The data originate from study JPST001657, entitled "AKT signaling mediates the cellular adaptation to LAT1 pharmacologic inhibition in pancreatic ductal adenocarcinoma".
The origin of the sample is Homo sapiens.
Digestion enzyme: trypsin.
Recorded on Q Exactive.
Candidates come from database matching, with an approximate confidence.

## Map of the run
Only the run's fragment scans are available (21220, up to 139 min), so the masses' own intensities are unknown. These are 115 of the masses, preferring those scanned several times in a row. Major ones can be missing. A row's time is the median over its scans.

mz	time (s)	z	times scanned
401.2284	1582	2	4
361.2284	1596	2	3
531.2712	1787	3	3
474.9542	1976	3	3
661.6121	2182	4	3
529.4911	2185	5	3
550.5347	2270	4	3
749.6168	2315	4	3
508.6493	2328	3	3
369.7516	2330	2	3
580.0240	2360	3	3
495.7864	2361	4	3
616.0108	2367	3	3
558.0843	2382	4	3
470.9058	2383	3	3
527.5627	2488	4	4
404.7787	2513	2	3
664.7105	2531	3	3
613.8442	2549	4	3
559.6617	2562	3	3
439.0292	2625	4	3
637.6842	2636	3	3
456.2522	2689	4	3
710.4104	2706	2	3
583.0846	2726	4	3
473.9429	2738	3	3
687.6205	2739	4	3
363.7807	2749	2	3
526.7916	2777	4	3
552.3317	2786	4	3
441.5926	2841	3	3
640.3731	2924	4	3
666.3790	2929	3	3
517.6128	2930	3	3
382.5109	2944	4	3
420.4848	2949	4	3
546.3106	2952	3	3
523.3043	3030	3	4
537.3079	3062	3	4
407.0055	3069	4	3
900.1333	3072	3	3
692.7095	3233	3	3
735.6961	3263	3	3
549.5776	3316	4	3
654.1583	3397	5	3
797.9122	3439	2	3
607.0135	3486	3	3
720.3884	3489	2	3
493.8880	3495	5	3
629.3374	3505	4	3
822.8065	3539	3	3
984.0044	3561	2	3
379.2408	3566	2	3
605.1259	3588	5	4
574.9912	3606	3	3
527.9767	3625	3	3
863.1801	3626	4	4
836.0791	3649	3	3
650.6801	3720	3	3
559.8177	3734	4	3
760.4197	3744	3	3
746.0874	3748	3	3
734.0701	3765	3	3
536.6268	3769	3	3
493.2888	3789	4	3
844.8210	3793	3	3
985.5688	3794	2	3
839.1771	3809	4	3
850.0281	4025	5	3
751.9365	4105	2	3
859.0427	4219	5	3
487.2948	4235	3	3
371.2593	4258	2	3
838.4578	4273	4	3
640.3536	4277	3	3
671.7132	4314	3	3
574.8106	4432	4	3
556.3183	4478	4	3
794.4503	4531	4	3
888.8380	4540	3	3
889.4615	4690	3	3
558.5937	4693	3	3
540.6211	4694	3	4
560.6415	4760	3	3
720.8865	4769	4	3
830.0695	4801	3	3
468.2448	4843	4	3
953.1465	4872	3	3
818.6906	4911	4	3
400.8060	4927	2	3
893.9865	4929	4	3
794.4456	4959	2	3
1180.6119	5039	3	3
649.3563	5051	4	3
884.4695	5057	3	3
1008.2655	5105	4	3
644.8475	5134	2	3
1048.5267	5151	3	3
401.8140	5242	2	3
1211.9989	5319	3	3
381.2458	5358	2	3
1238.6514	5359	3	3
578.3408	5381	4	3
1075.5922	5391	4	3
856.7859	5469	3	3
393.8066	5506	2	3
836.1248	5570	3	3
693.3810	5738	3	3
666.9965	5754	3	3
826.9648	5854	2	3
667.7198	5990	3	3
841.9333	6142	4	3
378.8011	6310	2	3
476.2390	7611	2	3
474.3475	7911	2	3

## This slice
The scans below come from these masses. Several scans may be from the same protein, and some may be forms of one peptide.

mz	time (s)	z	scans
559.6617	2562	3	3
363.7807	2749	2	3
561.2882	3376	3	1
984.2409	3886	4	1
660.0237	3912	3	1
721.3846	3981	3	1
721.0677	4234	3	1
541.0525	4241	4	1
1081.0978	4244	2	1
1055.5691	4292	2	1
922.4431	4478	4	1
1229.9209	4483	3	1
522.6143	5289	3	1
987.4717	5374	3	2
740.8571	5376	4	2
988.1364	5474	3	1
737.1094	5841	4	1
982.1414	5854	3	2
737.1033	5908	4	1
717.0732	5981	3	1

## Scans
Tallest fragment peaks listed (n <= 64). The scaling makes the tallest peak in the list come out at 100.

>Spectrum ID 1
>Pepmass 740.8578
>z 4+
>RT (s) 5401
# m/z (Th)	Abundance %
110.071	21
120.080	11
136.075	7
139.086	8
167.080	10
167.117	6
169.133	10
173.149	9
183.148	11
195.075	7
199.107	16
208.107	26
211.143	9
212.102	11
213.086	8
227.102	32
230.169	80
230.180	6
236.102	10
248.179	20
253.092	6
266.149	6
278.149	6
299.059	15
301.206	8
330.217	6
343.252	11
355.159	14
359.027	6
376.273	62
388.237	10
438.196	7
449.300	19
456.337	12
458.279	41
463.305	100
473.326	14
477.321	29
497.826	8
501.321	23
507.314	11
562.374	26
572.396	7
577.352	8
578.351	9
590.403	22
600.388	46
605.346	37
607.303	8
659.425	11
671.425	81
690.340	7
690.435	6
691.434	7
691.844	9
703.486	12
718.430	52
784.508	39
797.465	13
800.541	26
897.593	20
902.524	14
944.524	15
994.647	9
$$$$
Candidate: (+229.16)-LDFLPEMM(+15.99)VDHC(+57.02)SLNSS(+79.97)PVSK(+229.16), probability 0.50; or (+229.16)-LDFLPEMM(+15.99)VDHC(+57.02)SLNS(+79.97)SPVSK(+229.16), probability 0.15; or (+229.16)-LDFLPEM(+15.99)MVDHC(+57.02)SLNS(+79.97)SPVSK(+229.16), probability 0.10; or (+229.16)-LDFLPEMM(+15.99)VDHC(+57.02)S(+79.97)LNSSPVSK(+229.16), probability 0.10
What each peak is under the best match: 463.305 [y2] | 230.169 [whole tag] | 376.273 [y1] | 718.430 [b4] | 458.279 [b2] | 605.346 [b3] | 562.374 [y3] | 110.071 [imm(H)] | 944.524 [b6] | 797.465 [b5-H2O] | 659.425 [y4] | 120.080 [imm(F)] | 343.252 [b1] | 577.352 [a3] | 330.217 [y4²⁺] | 690.435 [a4]

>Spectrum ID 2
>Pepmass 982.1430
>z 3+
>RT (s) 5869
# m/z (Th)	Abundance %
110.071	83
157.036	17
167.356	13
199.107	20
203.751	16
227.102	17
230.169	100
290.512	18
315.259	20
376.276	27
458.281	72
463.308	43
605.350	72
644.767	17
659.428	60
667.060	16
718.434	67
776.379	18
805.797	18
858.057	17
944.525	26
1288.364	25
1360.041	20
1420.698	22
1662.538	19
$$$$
Candidate: (+229.16)-LDFLPEMMVDHC(+57.02)SLNSS(+79.97)PVSK(+229.16), probability 0.65; or (+229.16)-LDFLPEMMVDHC(+57.02)SLNS(+79.97)SPVSK(+229.16), probability 0.15; or (+229.16)-LDFLPEMMVDHC(+57.02)S(+79.97)LNSSPVSK(+229.16), probability 0.10
What each peak is under the best match: 230.169 [whole tag] | 110.071 [imm(H)] | 458.281 [b2] | 605.350 [b3] | 718.434 [b4] | 659.428 [y4] | 463.308 [y2] | 376.276 [y1] | 944.525 [b6] | 1420.698 [b10] | 315.259 [a1] | 199.107 [internal PE-CO] | 227.102 [internal PE]

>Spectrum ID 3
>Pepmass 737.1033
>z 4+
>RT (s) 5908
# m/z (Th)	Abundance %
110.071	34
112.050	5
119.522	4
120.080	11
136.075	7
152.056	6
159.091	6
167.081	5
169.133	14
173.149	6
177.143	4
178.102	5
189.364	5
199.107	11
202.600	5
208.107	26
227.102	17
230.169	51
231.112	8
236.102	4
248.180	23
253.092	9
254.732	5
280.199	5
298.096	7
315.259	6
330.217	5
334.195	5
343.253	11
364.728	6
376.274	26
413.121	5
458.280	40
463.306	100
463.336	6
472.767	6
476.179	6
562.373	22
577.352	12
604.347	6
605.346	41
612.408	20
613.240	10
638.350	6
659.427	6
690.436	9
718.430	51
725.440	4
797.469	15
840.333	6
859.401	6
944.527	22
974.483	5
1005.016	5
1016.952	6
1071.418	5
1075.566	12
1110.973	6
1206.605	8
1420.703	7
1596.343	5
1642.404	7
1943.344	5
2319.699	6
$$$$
Candidate: (+229.16)-LDFLPEMMVDHC(+57.02)SLNSS(+79.97)PVSK(+229.16) at M+1, probability 0.90
What each peak is: 463.306 [y2] | 230.169 [whole tag] | 718.430 [b4] | 605.346 [b3] | 458.280 [b2] | 110.071 [imm(H)] | 376.274 [y1] | 562.373 [y3] | 944.527 [b6] | 227.102 [internal PE] | 797.469 [b5-H2O] | 1075.566 [b7] | 577.352 [a3] | 343.253 [b1] | 120.080 [imm(F)] | 199.107 [internal PE-CO] | 690.436 [a4] | 253.092 [internal DH] | 1206.605 [b8] | 298.096 [internal HC(+57.02)] | 1420.703 [b10] | 859.401 [b12²⁺] | 364.728 [y5-H3PO4²⁺] | 659.427 [y4] | 315.259 [a1] | 413.121 [internal DHC(+57.02)] | 330.217 [y4²⁺]

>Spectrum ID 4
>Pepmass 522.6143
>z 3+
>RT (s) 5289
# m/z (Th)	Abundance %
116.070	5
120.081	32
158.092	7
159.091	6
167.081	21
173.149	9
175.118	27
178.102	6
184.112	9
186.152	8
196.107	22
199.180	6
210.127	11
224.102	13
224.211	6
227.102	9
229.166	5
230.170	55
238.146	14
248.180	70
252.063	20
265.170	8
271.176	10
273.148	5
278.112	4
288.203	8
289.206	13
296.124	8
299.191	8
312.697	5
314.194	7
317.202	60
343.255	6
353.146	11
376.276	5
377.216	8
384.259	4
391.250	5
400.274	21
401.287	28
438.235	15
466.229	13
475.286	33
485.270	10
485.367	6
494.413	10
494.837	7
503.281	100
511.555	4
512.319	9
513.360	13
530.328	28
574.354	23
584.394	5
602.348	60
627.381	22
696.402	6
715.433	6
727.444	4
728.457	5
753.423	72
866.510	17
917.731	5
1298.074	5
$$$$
Candidate: (+229.16)-SWVIGS(+79.97)PEILR, probability 0.99
What each peak is: 503.281 [b2] | 753.423 [y7-H3PO4] | 602.348 [b3] | 317.202 [b1] | 230.170 [whole tag] | 475.286 [a2] | 530.328 [y4] | 401.287 [y3] | 175.118 [y1] | 574.354 [a3] | 627.381 [y5] | 866.510 [y8-H3PO4] | 289.206 [a1] | 485.270 [b2-H2O] | 271.176 [y2-NH3] | 227.102 [internal PE] | 512.319 [y4-H2O] | 288.203 [y2] | 377.216 [y7-H3PO4²⁺] | 314.194 [y5²⁺] | 158.092 [y1-NH3] | 159.091 [imm(W)] | 715.433 [b4] | 696.402 [y6-H3PO4] | 384.259 [y3-NH3]

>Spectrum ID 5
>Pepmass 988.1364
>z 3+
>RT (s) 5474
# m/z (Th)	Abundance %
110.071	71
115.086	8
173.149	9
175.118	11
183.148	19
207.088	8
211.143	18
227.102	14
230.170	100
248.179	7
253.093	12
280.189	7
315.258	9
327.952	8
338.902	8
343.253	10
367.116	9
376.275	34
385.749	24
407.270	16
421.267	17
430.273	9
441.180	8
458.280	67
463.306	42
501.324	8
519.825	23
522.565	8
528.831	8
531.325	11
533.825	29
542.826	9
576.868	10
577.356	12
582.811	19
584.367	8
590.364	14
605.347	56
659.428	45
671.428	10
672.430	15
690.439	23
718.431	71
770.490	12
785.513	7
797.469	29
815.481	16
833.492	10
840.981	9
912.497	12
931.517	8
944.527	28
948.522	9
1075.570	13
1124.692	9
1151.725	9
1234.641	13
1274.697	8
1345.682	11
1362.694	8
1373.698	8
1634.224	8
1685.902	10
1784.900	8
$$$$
Candidate: (+229.16)-LDFLPEMM(+15.99)VDHC(+57.02)S(+79.97)LN(+0.98)SSPVSK(+229.16) at M+1, probability 0.65; or (+229.16)-LDFLPEMM(+15.99)VDHC(+57.02)S(+79.97)LNSSPVSK(+229.16) at M+2, probability 0.20; or none of these, probability 0.15
What each peak is under the best match: 230.170 [whole tag] | 110.071 [imm(H)] | 718.431 [b4] | 458.280 [b2] | 605.347 [b3] | 659.428 [y4] | 463.306 [y2] | 376.275 [y1] | 797.469 [b5-H2O] | 944.527 [b6] | 690.439 [a4] | 183.148 [internal LP-CO] | 211.143 [internal LP] | 815.481 [b5] | 227.102 [internal PE] | 1075.570 [b7] | 253.093 [internal DH] | 577.356 [a3] | 343.253 [b1] | 833.492 [y6] | 315.258 [a1] | 948.522 [y7]

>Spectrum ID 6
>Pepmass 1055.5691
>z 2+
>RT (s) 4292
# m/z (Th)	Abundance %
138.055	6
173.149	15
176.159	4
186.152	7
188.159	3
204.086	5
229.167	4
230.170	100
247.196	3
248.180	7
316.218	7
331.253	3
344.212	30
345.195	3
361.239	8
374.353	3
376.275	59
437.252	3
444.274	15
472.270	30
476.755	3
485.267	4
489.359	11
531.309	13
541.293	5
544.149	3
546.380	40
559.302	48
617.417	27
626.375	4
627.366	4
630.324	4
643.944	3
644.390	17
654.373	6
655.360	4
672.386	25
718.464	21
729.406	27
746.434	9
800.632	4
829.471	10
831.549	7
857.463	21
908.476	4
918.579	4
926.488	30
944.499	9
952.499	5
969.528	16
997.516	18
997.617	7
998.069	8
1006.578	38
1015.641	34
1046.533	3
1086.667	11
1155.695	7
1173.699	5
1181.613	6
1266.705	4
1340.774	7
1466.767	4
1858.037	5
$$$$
Candidate: (+229.16)-NQSLGQS(+79.97)APSLTAGLK(+229.16), probability 0.99
What each peak is: 230.170 [whole tag] | 376.275 [y1] | 559.302 [b3] | 546.380 [y3] | 1006.578 [prec-H3PO4²⁺] | 1015.641 [y8] | 472.270 [b2] | 344.212 [b1] | 926.488 [b7-H3PO4] | 617.417 [y4] | 729.406 [b5] | 672.386 [b4] | 857.463 [b6] | 718.464 [y5] | 997.516 [b8-H3PO4] | 644.390 [a4] | 444.274 [a2] | 531.309 [a3] | 1086.667 [y9] | 489.359 [y2] | 829.471 [a6] | 1340.774 [y12-H3PO4] | 997.617 [y8-H2O] | 316.218 [a1] | 831.549 [y6] | 1155.695 [y10-H3PO4] | 654.373 [b4-H2O] | 1181.613 [b10-H3PO4] | 541.293 [b3-H2O] | 918.579 [y7] | 655.360 [b4-NH3] | 1466.767 [b13-H3PO4]

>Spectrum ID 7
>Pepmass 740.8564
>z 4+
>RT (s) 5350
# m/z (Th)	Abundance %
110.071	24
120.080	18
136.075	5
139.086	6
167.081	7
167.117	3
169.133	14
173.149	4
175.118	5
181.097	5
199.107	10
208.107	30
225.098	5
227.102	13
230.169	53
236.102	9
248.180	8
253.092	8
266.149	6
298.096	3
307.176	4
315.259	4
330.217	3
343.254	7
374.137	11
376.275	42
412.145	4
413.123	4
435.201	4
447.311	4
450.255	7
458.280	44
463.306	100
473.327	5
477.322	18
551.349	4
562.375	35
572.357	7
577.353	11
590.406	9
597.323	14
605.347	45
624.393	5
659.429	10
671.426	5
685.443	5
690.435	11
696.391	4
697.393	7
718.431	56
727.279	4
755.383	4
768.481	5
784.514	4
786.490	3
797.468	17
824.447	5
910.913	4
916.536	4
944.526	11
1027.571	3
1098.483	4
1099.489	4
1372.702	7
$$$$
Candidate: (+229.16)-LDFLPEM(+15.99)MVDHC(+57.02)SLNSS(+79.97)PVSK(+229.16), probability 0.65; or (+229.16)-LDFLPEMM(+15.99)VDHC(+57.02)SLNS(+79.97)SPVSK(+229.16), probability 0.15; or (+229.16)-LDFLPEM(+15.99)MVDHC(+57.02)SLNS(+79.97)SPVSK(+229.16), probability 0.15
What each peak is under the best match: 463.306 [y2] | 718.431 [b4] | 230.169 [whole tag] | 605.347 [b3] | 458.280 [b2] | 376.275 [y1] | 562.375 [y3] | 110.071 [imm(H)] | 120.080 [imm(F)] | 797.468 [b5-H2O] | 227.102 [internal PE] | 577.353 [a3] | 690.435 [a4] | 944.526 [b6] | 374.137 [internal PEM(+15.99)] | 199.107 [internal PE-CO] | 659.429 [y4] | 253.092 [internal DH] | 1372.702 [b10-CH4SO] | 343.254 [b1] | 225.098 [internal DH-CO] | 315.259 [a1] | 910.913 [b13²⁺] | 413.123 [internal DHC(+57.02)] | 916.536 [a6] | 298.096 [internal HC(+57.02)] | 330.217 [y4²⁺]

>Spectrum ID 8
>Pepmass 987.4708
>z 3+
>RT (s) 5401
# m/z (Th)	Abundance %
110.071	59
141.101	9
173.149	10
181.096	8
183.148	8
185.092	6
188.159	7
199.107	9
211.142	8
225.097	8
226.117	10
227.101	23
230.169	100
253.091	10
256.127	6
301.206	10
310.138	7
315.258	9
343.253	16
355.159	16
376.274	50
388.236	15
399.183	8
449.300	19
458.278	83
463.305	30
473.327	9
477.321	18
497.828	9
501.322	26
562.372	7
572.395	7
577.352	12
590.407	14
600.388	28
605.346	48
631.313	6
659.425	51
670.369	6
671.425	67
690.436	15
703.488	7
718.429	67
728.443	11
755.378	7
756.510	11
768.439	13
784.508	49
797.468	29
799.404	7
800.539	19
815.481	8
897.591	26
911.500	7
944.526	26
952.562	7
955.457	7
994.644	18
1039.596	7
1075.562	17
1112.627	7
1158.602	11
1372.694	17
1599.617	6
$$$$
Candidate: (+229.16)-LDFLPEMM(+15.99)VDHC(+57.02)SLNSS(+79.97)PVSK(+229.16), probability 0.85; or (+229.16)-LDFLPEMM(+15.99)VDHC(+57.02)SLNS(+79.97)SPVSK(+229.16), probability 0.10
What each peak is under the best match: 230.169 [whole tag] | 458.278 [b2] | 718.429 [b4] | 110.071 [imm(H)] | 659.425 [y4] | 376.274 [y1] | 605.346 [b3] | 463.305 [y2] | 797.468 [b5-H2O] | 944.526 [b6] | 227.101 [internal PE] | 1372.694 [b10-CH4SO] | 1075.562 [b7] | 343.253 [b1] | 690.436 [a4] | 577.352 [a3] | 1158.602 [b8-CH4SO] | 728.443 [y5-H3PO4] | 253.091 [internal DH] | 315.258 [a1] | 199.107 [internal PE-CO] | 183.148 [internal LP-CO] | 815.481 [b5] | 211.142 [internal LP] | 225.097 [internal DH-CO] | 562.372 [y3]

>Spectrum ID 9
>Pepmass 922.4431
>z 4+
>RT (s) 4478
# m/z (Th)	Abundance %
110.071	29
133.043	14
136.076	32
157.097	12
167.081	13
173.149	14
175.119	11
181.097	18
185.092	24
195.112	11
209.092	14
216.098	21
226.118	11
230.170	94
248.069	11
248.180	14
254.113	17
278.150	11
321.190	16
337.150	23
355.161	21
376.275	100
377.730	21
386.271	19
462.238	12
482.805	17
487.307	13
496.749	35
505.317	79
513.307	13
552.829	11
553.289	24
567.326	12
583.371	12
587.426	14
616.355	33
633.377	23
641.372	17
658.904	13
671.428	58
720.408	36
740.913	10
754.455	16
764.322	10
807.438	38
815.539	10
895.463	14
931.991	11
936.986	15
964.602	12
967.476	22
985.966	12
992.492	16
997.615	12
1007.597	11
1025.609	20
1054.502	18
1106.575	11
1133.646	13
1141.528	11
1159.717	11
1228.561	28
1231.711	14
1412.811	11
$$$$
Candidate: (+229.16)-RWS(+79.97)LASLPSSGYGTNTPSSTVSSSC(+57.02)SSQEK(+229.16), probability 0.90
What each peak is: 376.275 [y1] | 230.170 [whole tag] | 505.317 [y2] | 807.438 [y5] | 720.408 [y4] | 496.749 [b6-H2O²⁺] | 616.355 [y3-NH3] | 136.076 [imm(Y)] | 1228.561 [y9] | 185.092 [internal PS] | 553.289 [b7-H2O²⁺] | 633.377 [y3] | 967.476 [y6] | 377.730 [b4-H3PO4²⁺] | 216.098 [internal TN] | 1025.609 [b7-H3PO4] | 386.271 [b1] | 1054.502 [y7] | 641.372 [b3-H3PO4] | 992.492 [b6-H2O] | 321.190 [b3-H3PO4²⁺] | 754.455 [b4-H3PO4] | 133.043 [imm(C(cam))] | 513.307 [b7-H3PO4²⁺] | 167.081 [internal PS-H2O] | 487.307 [y2-H2O] | 985.966 [b16-NH3²⁺] | 157.097 [internal PS-CO] | 462.238 [b5²⁺] | 248.069 [internal SC(+57.02)] | 1141.528 [y8]

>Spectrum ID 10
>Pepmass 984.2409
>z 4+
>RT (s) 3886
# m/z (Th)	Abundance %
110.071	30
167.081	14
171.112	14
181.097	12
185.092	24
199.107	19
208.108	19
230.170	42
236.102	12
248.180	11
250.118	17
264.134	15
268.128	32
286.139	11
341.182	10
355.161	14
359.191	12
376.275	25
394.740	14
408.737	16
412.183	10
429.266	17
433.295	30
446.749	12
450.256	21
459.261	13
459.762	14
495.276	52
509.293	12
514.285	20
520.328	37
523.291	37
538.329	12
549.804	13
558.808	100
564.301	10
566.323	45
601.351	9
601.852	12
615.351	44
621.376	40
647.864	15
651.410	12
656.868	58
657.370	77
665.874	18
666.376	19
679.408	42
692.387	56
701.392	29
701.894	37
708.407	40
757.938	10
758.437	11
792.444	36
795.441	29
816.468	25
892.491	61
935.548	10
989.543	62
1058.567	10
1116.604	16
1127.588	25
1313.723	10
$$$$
Candidate: (+229.16)-AQHLHTQALTALS(+79.97)PSTSGLTPTSSC(+57.02)SPPSSTSGK(+229.16) at M+1, probability 0.70; or (+229.16)-AQHLHTQALTALSPSTSGLTPTSSC(+57.02)S(+79.97)PPSSTSGK(+229.16) at M+1, probability 0.10; or (+229.16)-AQHLHTQALTALSPSTSGLT(+79.97)PTSSC(+57.02)SPPSSTSGK(+229.16) at M+1, probability 0.05; or none of these, probability 0.15
What each peak is under the best match: 558.808 [b8²⁺] | 657.370 [b10-H2O²⁺ M+1] | 989.543 [y8] | 892.491 [y7] | 656.868 [b10-H2O²⁺] | 692.387 [b11-H2O²⁺] | 495.276 [y8²⁺] | 566.323 [b3] | 615.351 [b9²⁺] | 679.408 [b4] | 230.170 [whole tag] | 621.376 [y4] | 708.407 [y5] | 701.894 [b11²⁺ M+1] | 520.328 [y3] | 523.291 [b7²⁺] | 792.444 [b13-H3PO4²⁺] | 268.128 [internal PST-H2O] | 433.295 [y2] | 110.071 [imm(H)] | 701.392 [b11²⁺] | 795.441 [y6] | 816.468 [b5] | 376.275 [y1] | 185.092 [internal PS] | 450.256 [b6-H2O²⁺] | 514.285 [b7-H2O²⁺] | 666.376 [b10²⁺ M+1] | 199.107 [internal TP] | 665.874 [b10²⁺] | 429.266 [b2] | 408.737 [b5²⁺] | 1116.604 [b8] | 167.081 [internal PS-H2O] | 459.762 [b6²⁺ M+1] | 171.112 [internal GL] | 549.804 [b8-H2O²⁺] | 459.261 [b6²⁺] | 181.097 [internal TP-H2O] | 359.191 [internal TSGL] | 446.749 [y7²⁺] | 651.410 [a4] | 538.329 [a3] | 758.437 [b12²⁺ M+1] | 286.139 [internal PST] | 757.938 [b12²⁺] | 1058.567 [y9-H2O] | 1313.723 [b10-NH3]

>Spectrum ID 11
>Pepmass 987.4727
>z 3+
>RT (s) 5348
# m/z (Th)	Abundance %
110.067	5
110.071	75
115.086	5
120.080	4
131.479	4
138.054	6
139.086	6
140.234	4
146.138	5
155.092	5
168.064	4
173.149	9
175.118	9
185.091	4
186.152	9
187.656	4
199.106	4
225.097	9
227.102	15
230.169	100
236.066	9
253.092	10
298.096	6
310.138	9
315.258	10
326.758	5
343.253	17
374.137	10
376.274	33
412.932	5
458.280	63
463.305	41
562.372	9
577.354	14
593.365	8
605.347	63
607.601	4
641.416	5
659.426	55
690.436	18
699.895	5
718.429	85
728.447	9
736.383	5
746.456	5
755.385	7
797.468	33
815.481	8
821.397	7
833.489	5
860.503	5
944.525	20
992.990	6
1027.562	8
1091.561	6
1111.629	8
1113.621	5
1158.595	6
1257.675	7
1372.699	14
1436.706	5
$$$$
The same precursor as scan 8. A modification may sit on another residue here, which would move the fragments between the two sites. Recurring here: scan 8's b3, b4, b5, b6, y1, y2, y3 and y4.
Candidate: (+229.16)-LDFLPEM(+15.99)MVDHC(+57.02)S(+79.97)LNSSPVSK(+229.16), probability 0.85; or (+229.16)-LDFLPEMM(+15.99)VDHC(+57.02)S(+79.97)LNSSPVSK(+229.16), probability 0.05; or (+229.16)-LDFLPEM(+15.99)MVDHC(+57.02)SLNS(+79.97)SPVSK(+229.16), probability 0.05
What each peak is under the best match: 230.169 [whole tag] | 718.429 [b4] | 110.071 [imm(H)] | 605.347 [b3] | 458.280 [b2] | 659.426 [y4] | 463.305 [y2] | 797.468 [b5-H2O] | 376.274 [y1] | 944.525 [b6] | 690.436 [a4] | 343.253 [b1] | 227.102 [internal PE] | 577.354 [a3] | 1372.699 [b10-CH4SO] | 374.137 [internal PEM(+15.99)] | 253.092 [internal DH] | 315.258 [a1] | 225.097 [internal DH-CO] | 728.447 [y5-H2O] | 562.372 [y3] | 815.481 [b5] | 1027.562 [b7-CH4SO] | 1257.675 [b9-CH4SO] | 298.096 [internal HC(+57.02)] | 1158.595 [b8-CH4SO] | 1091.561 [b7] | 746.456 [y5] | 833.489 [y6] | 641.416 [y4-H2O] | 199.106 [internal PE-CO] | 120.080 [imm(F)] | 185.091 [internal SP]

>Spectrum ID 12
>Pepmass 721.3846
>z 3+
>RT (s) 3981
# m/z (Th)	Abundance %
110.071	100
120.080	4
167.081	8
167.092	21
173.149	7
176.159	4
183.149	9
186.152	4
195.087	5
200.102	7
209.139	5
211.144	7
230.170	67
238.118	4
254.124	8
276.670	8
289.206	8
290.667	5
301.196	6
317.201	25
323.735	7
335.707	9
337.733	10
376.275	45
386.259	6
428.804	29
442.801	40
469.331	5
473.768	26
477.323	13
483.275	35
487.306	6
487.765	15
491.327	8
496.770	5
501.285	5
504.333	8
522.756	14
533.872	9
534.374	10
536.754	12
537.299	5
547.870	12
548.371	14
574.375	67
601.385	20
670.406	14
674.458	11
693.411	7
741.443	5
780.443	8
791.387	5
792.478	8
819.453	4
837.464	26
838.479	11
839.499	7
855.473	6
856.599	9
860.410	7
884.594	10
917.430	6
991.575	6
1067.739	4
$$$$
Candidate: (+229.16)-SPS(+79.97)PLSGHVAQAFPTK(+229.16), probability 0.98
What each peak is: 110.071 [imm(H)] | 230.170 [whole tag] | 574.375 [y3] | 376.275 [y1] | 483.275 [b3-H3PO4] | 837.464 [b7-H3PO4] | 317.201 [b1] | 167.092 [internal GH-CO] | 487.765 [b8-H3PO4²⁺] | 477.323 [y2] | 536.754 [b8²⁺] | 183.149 [internal PL-CO] | 792.478 [y5] | 780.443 [b6-H3PO4] | 289.206 [a1] | 693.411 [b5-H3PO4] | 211.144 [internal PL] | 200.102 [internal AQ] | 860.410 [b6-H2O] | 917.430 [b7-H2O] | 991.575 [y7] | 386.259 [a2] | 537.299 [b9-H3PO4²⁺] | 791.387 [b5] | 195.087 [internal GH] | 120.080 [imm(F)]

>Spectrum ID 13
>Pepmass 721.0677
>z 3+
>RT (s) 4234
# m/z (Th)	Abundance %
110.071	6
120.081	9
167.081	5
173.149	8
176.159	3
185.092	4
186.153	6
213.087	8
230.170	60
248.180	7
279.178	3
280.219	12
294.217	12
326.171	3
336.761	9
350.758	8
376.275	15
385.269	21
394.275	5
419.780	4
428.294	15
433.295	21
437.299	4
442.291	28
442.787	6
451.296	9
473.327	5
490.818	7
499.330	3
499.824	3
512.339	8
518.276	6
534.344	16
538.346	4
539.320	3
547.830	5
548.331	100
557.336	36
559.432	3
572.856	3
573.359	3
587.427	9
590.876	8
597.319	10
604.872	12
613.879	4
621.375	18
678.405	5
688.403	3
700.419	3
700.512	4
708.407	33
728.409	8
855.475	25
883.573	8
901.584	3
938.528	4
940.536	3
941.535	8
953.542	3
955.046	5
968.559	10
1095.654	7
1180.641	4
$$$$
Candidate: (+229.16)-K(+229.16)LS(+79.97)NPDIFSSTGK(+229.16), probability 0.99
What each peak is: 548.331 [b6-H3PO4²⁺] | 230.170 [whole tag] | 708.407 [y5] | 442.291 [b4-H3PO4²⁺] | 855.475 [y6] | 433.295 [y2] | 385.269 [b3-H3PO4²⁺] | 621.375 [y4] | 534.344 [y3] | 376.275 [y1] | 604.872 [b7-H3PO4²⁺] | 294.217 [b1²⁺] | 597.319 [b6²⁺] | 968.559 [y7] | 587.427 [b1] | 120.081 [imm(F)] | 350.758 [b2²⁺] | 883.573 [b4-H3PO4] | 213.087 [internal PD] | 490.818 [b5-H3PO4²⁺] | 1095.654 [b6-H3PO4] | 678.405 [b8-H3PO4²⁺] | 185.092 [internal PD-CO] | 700.512 [b2] | 1180.641 [y9] | 688.403 [prec-H3PO4³⁺] | 559.432 [a1] | 326.171 [internal PDI]

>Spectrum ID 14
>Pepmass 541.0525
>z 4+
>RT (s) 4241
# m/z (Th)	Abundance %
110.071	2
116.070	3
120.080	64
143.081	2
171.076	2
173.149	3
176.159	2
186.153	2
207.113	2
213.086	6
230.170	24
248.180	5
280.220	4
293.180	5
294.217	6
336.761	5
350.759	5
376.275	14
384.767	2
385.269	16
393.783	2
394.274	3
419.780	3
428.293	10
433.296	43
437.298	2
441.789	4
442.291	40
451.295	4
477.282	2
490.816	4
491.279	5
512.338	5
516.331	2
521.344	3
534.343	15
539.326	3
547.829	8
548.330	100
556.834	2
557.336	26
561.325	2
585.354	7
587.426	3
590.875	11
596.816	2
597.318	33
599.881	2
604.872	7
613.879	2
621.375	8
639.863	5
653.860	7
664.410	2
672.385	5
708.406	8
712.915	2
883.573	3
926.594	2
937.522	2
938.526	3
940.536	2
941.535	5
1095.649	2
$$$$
The same neutral mass as scan 13, in a different charge state and at about the same time. Recurring here: that scan's b1²⁺, b2²⁺, b6²⁺, y1, y2, y3, y4 and y5.
Candidate: (+229.16)-K(+229.16)LS(+79.97)NPDIFSSTGK(+229.16), probability 0.99
What each peak is: 548.330 [b6-H3PO4²⁺] | 120.080 [imm(F)] | 433.296 [y2] | 442.291 [b4-H3PO4²⁺] | 597.318 [b6²⁺] | 230.170 [whole tag] | 385.269 [b3-H3PO4²⁺] | 534.343 [y3] | 376.275 [y1] | 621.375 [y4] | 708.406 [y5] | 604.872 [b7-H3PO4²⁺] | 653.860 [b7²⁺] | 213.086 [internal PD] | 294.217 [b1²⁺] | 350.759 [b2²⁺] | 491.279 [b4²⁺] | 490.816 [b5-H3PO4²⁺] | 587.426 [b1] | 883.573 [b4-H3PO4] | 1095.649 [b6-H3PO4] | 516.331 [y3-H2O]

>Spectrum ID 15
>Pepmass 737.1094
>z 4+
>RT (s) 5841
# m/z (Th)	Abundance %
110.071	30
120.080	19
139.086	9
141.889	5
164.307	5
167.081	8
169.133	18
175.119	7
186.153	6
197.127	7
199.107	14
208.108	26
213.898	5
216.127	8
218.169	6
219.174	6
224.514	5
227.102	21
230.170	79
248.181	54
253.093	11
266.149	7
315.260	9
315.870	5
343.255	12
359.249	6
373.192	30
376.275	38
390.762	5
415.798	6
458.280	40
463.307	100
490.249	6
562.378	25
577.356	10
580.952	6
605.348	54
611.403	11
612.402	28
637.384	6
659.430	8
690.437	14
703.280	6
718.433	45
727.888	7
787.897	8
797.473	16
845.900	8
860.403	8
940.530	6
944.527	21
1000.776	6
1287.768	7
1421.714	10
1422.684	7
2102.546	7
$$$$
Candidate: (+229.16)-LDFLPEMMVDHC(+57.02)SLNSS(+79.97)PVSK(+229.16) at M+1, probability 0.60; or (+229.16)-LDFLPEMMVDHC(+57.02)SLNS(+79.97)SPVSK(+229.16) at M+1, probability 0.15; or (+229.16)-LDFLPEMMVDHC(+57.02)S(+79.97)LNSSPVSK(+229.16) at M+1, probability 0.15
What each peak is under the best match: 463.307 [y2] | 230.170 [whole tag] | 605.348 [b3] | 718.433 [b4] | 458.280 [b2] | 376.275 [y1] | 110.071 [imm(H)] | 562.378 [y3] | 227.102 [internal PE] | 944.527 [b6] | 120.080 [imm(F)] | 169.133 [internal PV-CO] | 797.473 [b5-H2O] | 690.437 [a4] | 199.107 [internal PE-CO] | 343.255 [b1] | 253.093 [internal DH] | 577.356 [a3] | 315.260 [a1] | 659.430 [y4] | 197.127 [internal PV] | 359.249 [y1-NH3] | 703.280 [internal PEMMVD]

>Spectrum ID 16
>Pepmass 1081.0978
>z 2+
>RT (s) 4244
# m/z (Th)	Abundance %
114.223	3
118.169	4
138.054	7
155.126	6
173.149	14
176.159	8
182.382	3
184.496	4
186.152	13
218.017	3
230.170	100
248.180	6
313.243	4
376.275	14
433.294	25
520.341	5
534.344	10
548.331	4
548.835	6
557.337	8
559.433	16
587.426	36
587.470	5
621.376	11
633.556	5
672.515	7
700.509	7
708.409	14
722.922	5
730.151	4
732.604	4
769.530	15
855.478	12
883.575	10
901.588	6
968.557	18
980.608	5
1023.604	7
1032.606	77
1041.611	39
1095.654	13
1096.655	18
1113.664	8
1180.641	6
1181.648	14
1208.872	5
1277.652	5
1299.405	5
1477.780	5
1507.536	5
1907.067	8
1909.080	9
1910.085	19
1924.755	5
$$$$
The same neutral mass as scan 14, at another charge and at about the same time. The peaks in common include that scan's b1, y1, y2, y3, y4 and y5.
Candidate: (+229.16)-K(+229.16)LS(+79.97)NPDIFSSTGK(+229.16), probability 0.99
What each peak is: 230.170 [whole tag] | 587.426 [b1] | 433.294 [y2] | 968.557 [y7] | 559.433 [a1] | 769.530 [b3-H3PO4] | 708.409 [y5] | 376.275 [y1] | 1095.654 [b6-H3PO4] | 855.478 [y6] | 621.376 [y4] | 883.575 [b4-H3PO4] | 534.344 [y3] | 700.509 [b2] | 672.515 [a2] | 1180.641 [y9] | 1277.652 [y10-NH3] | 548.331 [b6-H3PO4²⁺]

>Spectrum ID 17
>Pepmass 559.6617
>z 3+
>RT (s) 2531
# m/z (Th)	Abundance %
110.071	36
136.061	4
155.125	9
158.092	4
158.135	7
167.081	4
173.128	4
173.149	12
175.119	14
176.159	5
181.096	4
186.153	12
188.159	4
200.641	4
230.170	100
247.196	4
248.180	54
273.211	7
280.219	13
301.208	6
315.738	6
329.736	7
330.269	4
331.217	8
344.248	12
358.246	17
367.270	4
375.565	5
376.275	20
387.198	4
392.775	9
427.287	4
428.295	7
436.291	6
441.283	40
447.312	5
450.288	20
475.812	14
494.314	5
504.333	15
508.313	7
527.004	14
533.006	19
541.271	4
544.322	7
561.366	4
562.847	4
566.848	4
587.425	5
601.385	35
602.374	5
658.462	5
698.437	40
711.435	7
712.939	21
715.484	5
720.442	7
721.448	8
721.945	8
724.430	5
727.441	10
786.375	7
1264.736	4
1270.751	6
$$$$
Candidate: (+229.16)-AK(+229.16)GPS(+79.97)PPGAK(+229.16), probability 0.99
What each peak is: 230.170 [whole tag] | 698.437 [y5] | 441.283 [b5-H3PO4²⁺] | 601.385 [y4] | 376.275 [y1] | 358.246 [b3²⁺] | 504.333 [y3] | 527.004 [prec-H3PO4³⁺] | 329.736 [b2²⁺] | 273.211 [a1] | 301.208 [b1] | 658.462 [b2] | 715.484 [b3] | 447.312 [y2] | 566.848 [b8-H3PO4²⁺]

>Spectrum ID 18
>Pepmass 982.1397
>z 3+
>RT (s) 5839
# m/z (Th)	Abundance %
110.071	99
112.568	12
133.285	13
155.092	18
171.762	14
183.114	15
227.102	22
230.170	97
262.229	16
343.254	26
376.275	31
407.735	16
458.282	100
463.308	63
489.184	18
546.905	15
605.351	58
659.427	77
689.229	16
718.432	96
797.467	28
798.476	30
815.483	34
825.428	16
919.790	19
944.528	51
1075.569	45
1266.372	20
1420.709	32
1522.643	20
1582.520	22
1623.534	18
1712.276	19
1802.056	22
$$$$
Compared with scan 8, the neutral mass is about 15.99 Da lighter. Recurring here: that scan's b3, b4, b5, b6, b7, y1, y2 and y4.
Candidate: (+229.16)-LDFLPEMMVDHC(+57.02)SLNSS(+79.97)PVSK(+229.16), probability 0.75; or (+229.16)-LDFLPEMMVDHC(+57.02)SLNS(+79.97)SPVSK(+229.16), probability 0.15; or (+229.16)-LDFLPEMMVDHC(+57.02)S(+79.97)LNSSPVSK(+229.16), probability 0.10
What each peak is under the best match: 458.282 [b2] | 110.071 [imm(H)] | 230.170 [whole tag] | 718.432 [b4] | 659.427 [y4] | 463.308 [y2] | 605.351 [b3] | 944.528 [b6] | 1075.569 [b7] | 815.483 [b5] | 1420.709 [b10] | 376.275 [y1] | 797.467 [b5-H2O] | 343.254 [b1] | 227.102 [internal PE] | 489.184 [internal PEMM]

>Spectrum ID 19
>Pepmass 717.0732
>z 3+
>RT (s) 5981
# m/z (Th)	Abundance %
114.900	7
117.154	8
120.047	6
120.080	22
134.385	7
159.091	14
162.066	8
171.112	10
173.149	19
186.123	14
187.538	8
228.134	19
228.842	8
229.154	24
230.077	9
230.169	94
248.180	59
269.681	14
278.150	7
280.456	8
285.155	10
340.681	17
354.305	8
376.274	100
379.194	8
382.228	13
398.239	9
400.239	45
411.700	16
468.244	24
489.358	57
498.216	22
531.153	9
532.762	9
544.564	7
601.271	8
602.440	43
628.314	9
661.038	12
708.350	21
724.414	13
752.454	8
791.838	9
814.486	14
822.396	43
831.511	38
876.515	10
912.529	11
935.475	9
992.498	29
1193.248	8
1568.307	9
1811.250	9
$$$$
Candidate: (+229.16)-TS(+79.97)PINLGLNVNDLLK(+229.16), probability 0.90; or (+229.16)-T(+79.97)SPINLGLNVNDLLK(+229.16), probability 0.10
What each peak is under the best match: 376.274 [y1] | 230.169 [whole tag] | 489.358 [y2] | 400.239 [b2-H3PO4] | 602.440 [y3] | 822.396 [b5] | 831.511 [y5] | 992.498 [b7] | 498.216 [b2] | 708.350 [b4] | 228.134 [internal IN] | 814.486 [y5-NH3] | 724.414 [b5-H3PO4] | 171.112 [internal LG] | 285.155 [internal NLG] | 230.077 [internal ND] | 935.475 [b6] | 398.239 [internal INLG]

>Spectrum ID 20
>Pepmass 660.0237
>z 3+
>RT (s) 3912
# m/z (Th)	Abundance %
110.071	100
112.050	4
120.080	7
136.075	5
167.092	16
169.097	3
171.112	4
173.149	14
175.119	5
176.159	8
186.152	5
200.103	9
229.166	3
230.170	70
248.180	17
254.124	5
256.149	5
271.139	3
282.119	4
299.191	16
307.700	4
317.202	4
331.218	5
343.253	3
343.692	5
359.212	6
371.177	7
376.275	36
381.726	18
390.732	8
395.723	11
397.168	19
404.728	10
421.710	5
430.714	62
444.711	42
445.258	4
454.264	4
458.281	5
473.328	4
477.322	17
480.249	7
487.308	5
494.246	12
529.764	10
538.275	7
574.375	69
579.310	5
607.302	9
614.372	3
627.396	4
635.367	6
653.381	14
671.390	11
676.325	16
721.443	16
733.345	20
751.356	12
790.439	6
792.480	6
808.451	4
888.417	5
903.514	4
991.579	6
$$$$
Against scan 12, this peptide measures about 184.08 Da lighter. Recurring here: scan 12's y1, y2, y3, y5 and y7. Moved by the same mass, divided by the ion's charge: scan 12's b5 to 607.302 (b3 here), b8²⁺ to 444.711 (b6²⁺ here).
Candidate: (+229.16)-S(+79.97)PLSGHVAQAFPTK(+229.16), probability 0.99
What each peak is: 110.071 [imm(H)] | 230.170 [whole tag] | 574.375 [y3] | 444.711 [b6²⁺] | 376.275 [y1] | 733.345 [b5-H2O] | 397.168 [b1] | 477.322 [y2] | 721.443 [y4] | 676.325 [b4-H2O] | 653.381 [b5-H3PO4] | 751.356 [b5] | 494.246 [b7²⁺] | 395.723 [b6-H3PO4²⁺] | 529.764 [b8²⁺] | 200.103 [internal AQ] | 607.302 [b3] | 120.080 [imm(F)] | 792.480 [y5] | 790.439 [b6-H3PO4] | 991.579 [y7] | 579.310 [a3] | 888.417 [b6] | 903.514 [y6-NH3] | 445.258 [b7-H3PO4²⁺] | 282.119 [internal SGH] | 171.112 [internal VA] | 271.139 [internal AQA]

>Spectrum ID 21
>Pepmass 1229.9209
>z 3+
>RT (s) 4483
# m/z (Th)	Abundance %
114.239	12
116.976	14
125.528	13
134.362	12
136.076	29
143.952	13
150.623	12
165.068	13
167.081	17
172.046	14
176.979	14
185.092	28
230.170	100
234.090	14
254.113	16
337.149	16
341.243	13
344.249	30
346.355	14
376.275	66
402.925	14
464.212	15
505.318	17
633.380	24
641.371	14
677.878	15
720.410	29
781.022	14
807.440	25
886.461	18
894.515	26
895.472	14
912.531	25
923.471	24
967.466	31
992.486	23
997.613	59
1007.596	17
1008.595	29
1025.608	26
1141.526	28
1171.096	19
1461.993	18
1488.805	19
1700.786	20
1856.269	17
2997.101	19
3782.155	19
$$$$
Candidate: (+229.16)-RWS(+79.97)LASLPSSGYGTNTPSSTVSSSC(+57.02)SSQEK(+229.16) at M+1, probability 0.50; or (+229.16)-RWS(+79.97)LASLPSSGYGTN(+0.98)TPSSTVSSSC(+57.02)SSQEK(+229.16), probability 0.15; or (+229.16)-RWSLASLPSSGYGTNT(+79.97)PSSTVSSSC(+57.02)SSQEK(+229.16) at M+1, probability 0.05; or none of these, probability 0.30
What each peak is under the best match: 230.170 [whole tag] | 376.275 [y1] | 967.466 [y6] | 136.076 [imm(Y)] | 720.410 [y4] | 1141.526 [y8] | 1025.608 [b7-H3PO4] | 912.531 [b6-H3PO4] | 807.440 [y5] | 923.471 [b5] | 633.380 [y3] | 992.486 [b6-H2O] | 505.318 [y2] | 895.472 [a5] | 641.371 [b3-H3PO4]

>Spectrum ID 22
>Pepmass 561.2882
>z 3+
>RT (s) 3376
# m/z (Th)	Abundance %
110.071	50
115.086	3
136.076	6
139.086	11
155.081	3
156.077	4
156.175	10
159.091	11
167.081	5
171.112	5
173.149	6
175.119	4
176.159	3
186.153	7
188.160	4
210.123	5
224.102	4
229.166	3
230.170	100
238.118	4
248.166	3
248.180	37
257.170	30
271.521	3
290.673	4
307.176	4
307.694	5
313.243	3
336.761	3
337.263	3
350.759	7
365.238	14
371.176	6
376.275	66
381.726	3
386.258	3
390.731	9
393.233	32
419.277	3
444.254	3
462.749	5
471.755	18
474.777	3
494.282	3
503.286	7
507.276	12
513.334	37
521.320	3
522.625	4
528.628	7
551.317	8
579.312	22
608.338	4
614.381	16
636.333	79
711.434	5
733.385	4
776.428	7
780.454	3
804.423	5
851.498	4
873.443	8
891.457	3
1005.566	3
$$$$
Candidate: (+229.16)-YWGPAS(+79.97)PTHK(+229.16), probability 0.99
What each peak is: 230.170 [whole tag] | 636.333 [b3] | 376.275 [y1] | 110.071 [imm(H)] | 513.334 [y2] | 393.233 [b1] | 257.170 [y2²⁺] | 579.312 [b2] | 614.381 [y3] | 365.238 [a1] | 159.091 [imm(W)] | 390.731 [y5-H3PO4²⁺] | 551.317 [a2] | 873.443 [b6-H3PO4] | 503.286 [y8-H3PO4²⁺] | 776.428 [a5] | 528.628 [prec-H3PO4³⁺] | 136.076 [imm(Y)] | 307.694 [y3²⁺] | 711.434 [y4] | 804.423 [b5] | 733.385 [b4] | 851.498 [y6-H3PO4] | 608.338 [a3] | 474.777 [y7-H3PO4²⁺] | 780.454 [y5-H3PO4] | 1005.566 [y8-H3PO4] | 155.081 [internal GP]

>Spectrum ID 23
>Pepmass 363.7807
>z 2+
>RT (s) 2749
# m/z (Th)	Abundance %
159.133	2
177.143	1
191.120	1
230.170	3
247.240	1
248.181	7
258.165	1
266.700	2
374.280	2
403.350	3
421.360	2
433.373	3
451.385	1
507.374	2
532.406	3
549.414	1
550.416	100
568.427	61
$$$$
Candidate: no confident match

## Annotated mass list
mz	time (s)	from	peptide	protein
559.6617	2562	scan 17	(+229.16)-AK(+229.16)GPS(+79.97)PPGAK(+229.16)	WRNIP1
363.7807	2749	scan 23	unknown	-
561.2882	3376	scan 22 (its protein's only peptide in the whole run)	(+229.16)-YWGPAS(+79.97)PTHK(+229.16)	EPS8L2 (rests on one peptide)
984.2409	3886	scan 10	(+229.16)-AQHLHTQALTALS(+79.97)PSTSGLTPTSSC(+57.02)SPPSSTSGK(+229.16) at M+1 (site uncertain)	MAST2
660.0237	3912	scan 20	(+229.16)-S(+79.97)PLSGHVAQAFPTK(+229.16)	MAST2
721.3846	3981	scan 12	(+229.16)-SPS(+79.97)PLSGHVAQAFPTK(+229.16)	MAST2
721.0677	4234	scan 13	(+229.16)-K(+229.16)LS(+79.97)NPDIFSSTGK(+229.16)	MAST2
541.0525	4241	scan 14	(+229.16)-K(+229.16)LS(+79.97)NPDIFSSTGK(+229.16)	MAST2
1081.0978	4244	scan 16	(+229.16)-K(+229.16)LS(+79.97)NPDIFSSTGK(+229.16)	MAST2
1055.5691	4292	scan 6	(+229.16)-NQSLGQS(+79.97)APSLTAGLK(+229.16)	MAST2
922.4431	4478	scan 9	(+229.16)-RWS(+79.97)LASLPSSGYGTNTPSSTVSSSC(+57.02)SSQEK(+229.16)	MAST2 (or a close relative)
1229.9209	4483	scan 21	(+229.16)-RWS(+79.97)LASLPSSGYGTNTPSSTVSSSC(+57.02)SSQEK(+229.16) at M+1 (only a guess)	MAST2 (or a close relative), if the peptide is right
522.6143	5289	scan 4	(+229.16)-SWVIGS(+79.97)PEILR	MAST2
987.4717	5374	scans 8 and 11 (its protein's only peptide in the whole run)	(+229.16)-LDFLPEMM(+15.99)VDHC(+57.02)SLNSS(+79.97)PVSK(+229.16) (site uncertain)	CELF1 (rests on one peptide)
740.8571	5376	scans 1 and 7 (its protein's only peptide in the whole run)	(+229.16)-LDFLPEM(+15.99)MVDHC(+57.02)SLNSS(+79.97)PVSK(+229.16) (site uncertain)	CELF1 (rests on one peptide)
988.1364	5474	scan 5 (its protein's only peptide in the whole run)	(+229.16)-LDFLPEMM(+15.99)VDHC(+57.02)S(+79.97)LN(+0.98)SSPVSK(+229.16) at M+1 (uncertain)	CELF1 (rests on one peptide)
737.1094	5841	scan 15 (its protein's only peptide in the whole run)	(+229.16)-LDFLPEMMVDHC(+57.02)SLNSS(+79.97)PVSK(+229.16) at M+1 (site uncertain)	CELF1 (rests on one peptide)
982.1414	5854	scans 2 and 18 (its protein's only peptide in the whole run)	(+229.16)-LDFLPEMMVDHC(+57.02)SLNSS(+79.97)PVSK(+229.16) (site uncertain)	CELF1 (rests on one peptide)
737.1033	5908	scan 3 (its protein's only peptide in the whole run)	(+229.16)-LDFLPEMMVDHC(+57.02)SLNSS(+79.97)PVSK(+229.16) at M+1	CELF1 (rests on one peptide)
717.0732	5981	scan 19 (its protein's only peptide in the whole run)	(+229.16)-TS(+79.97)PINLGLNVNDLLK(+229.16) (site uncertain)	TOB1 (rests on one peptide)

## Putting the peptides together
- Scans 4, 6, 9, 10, 12, 13, 14, 16 and 20: 7 peptides of Microtubule-associated serine/threonine-protein kinase 2 (MAST2, Q6P0Q8). These scans cover residues 72-84, 142-157, 228-257, 895-905, 1362-1377 and 1619-1652 of its 1798 residues. 1 of the peptides could also come from a close relative. Scan 21 may belong here too.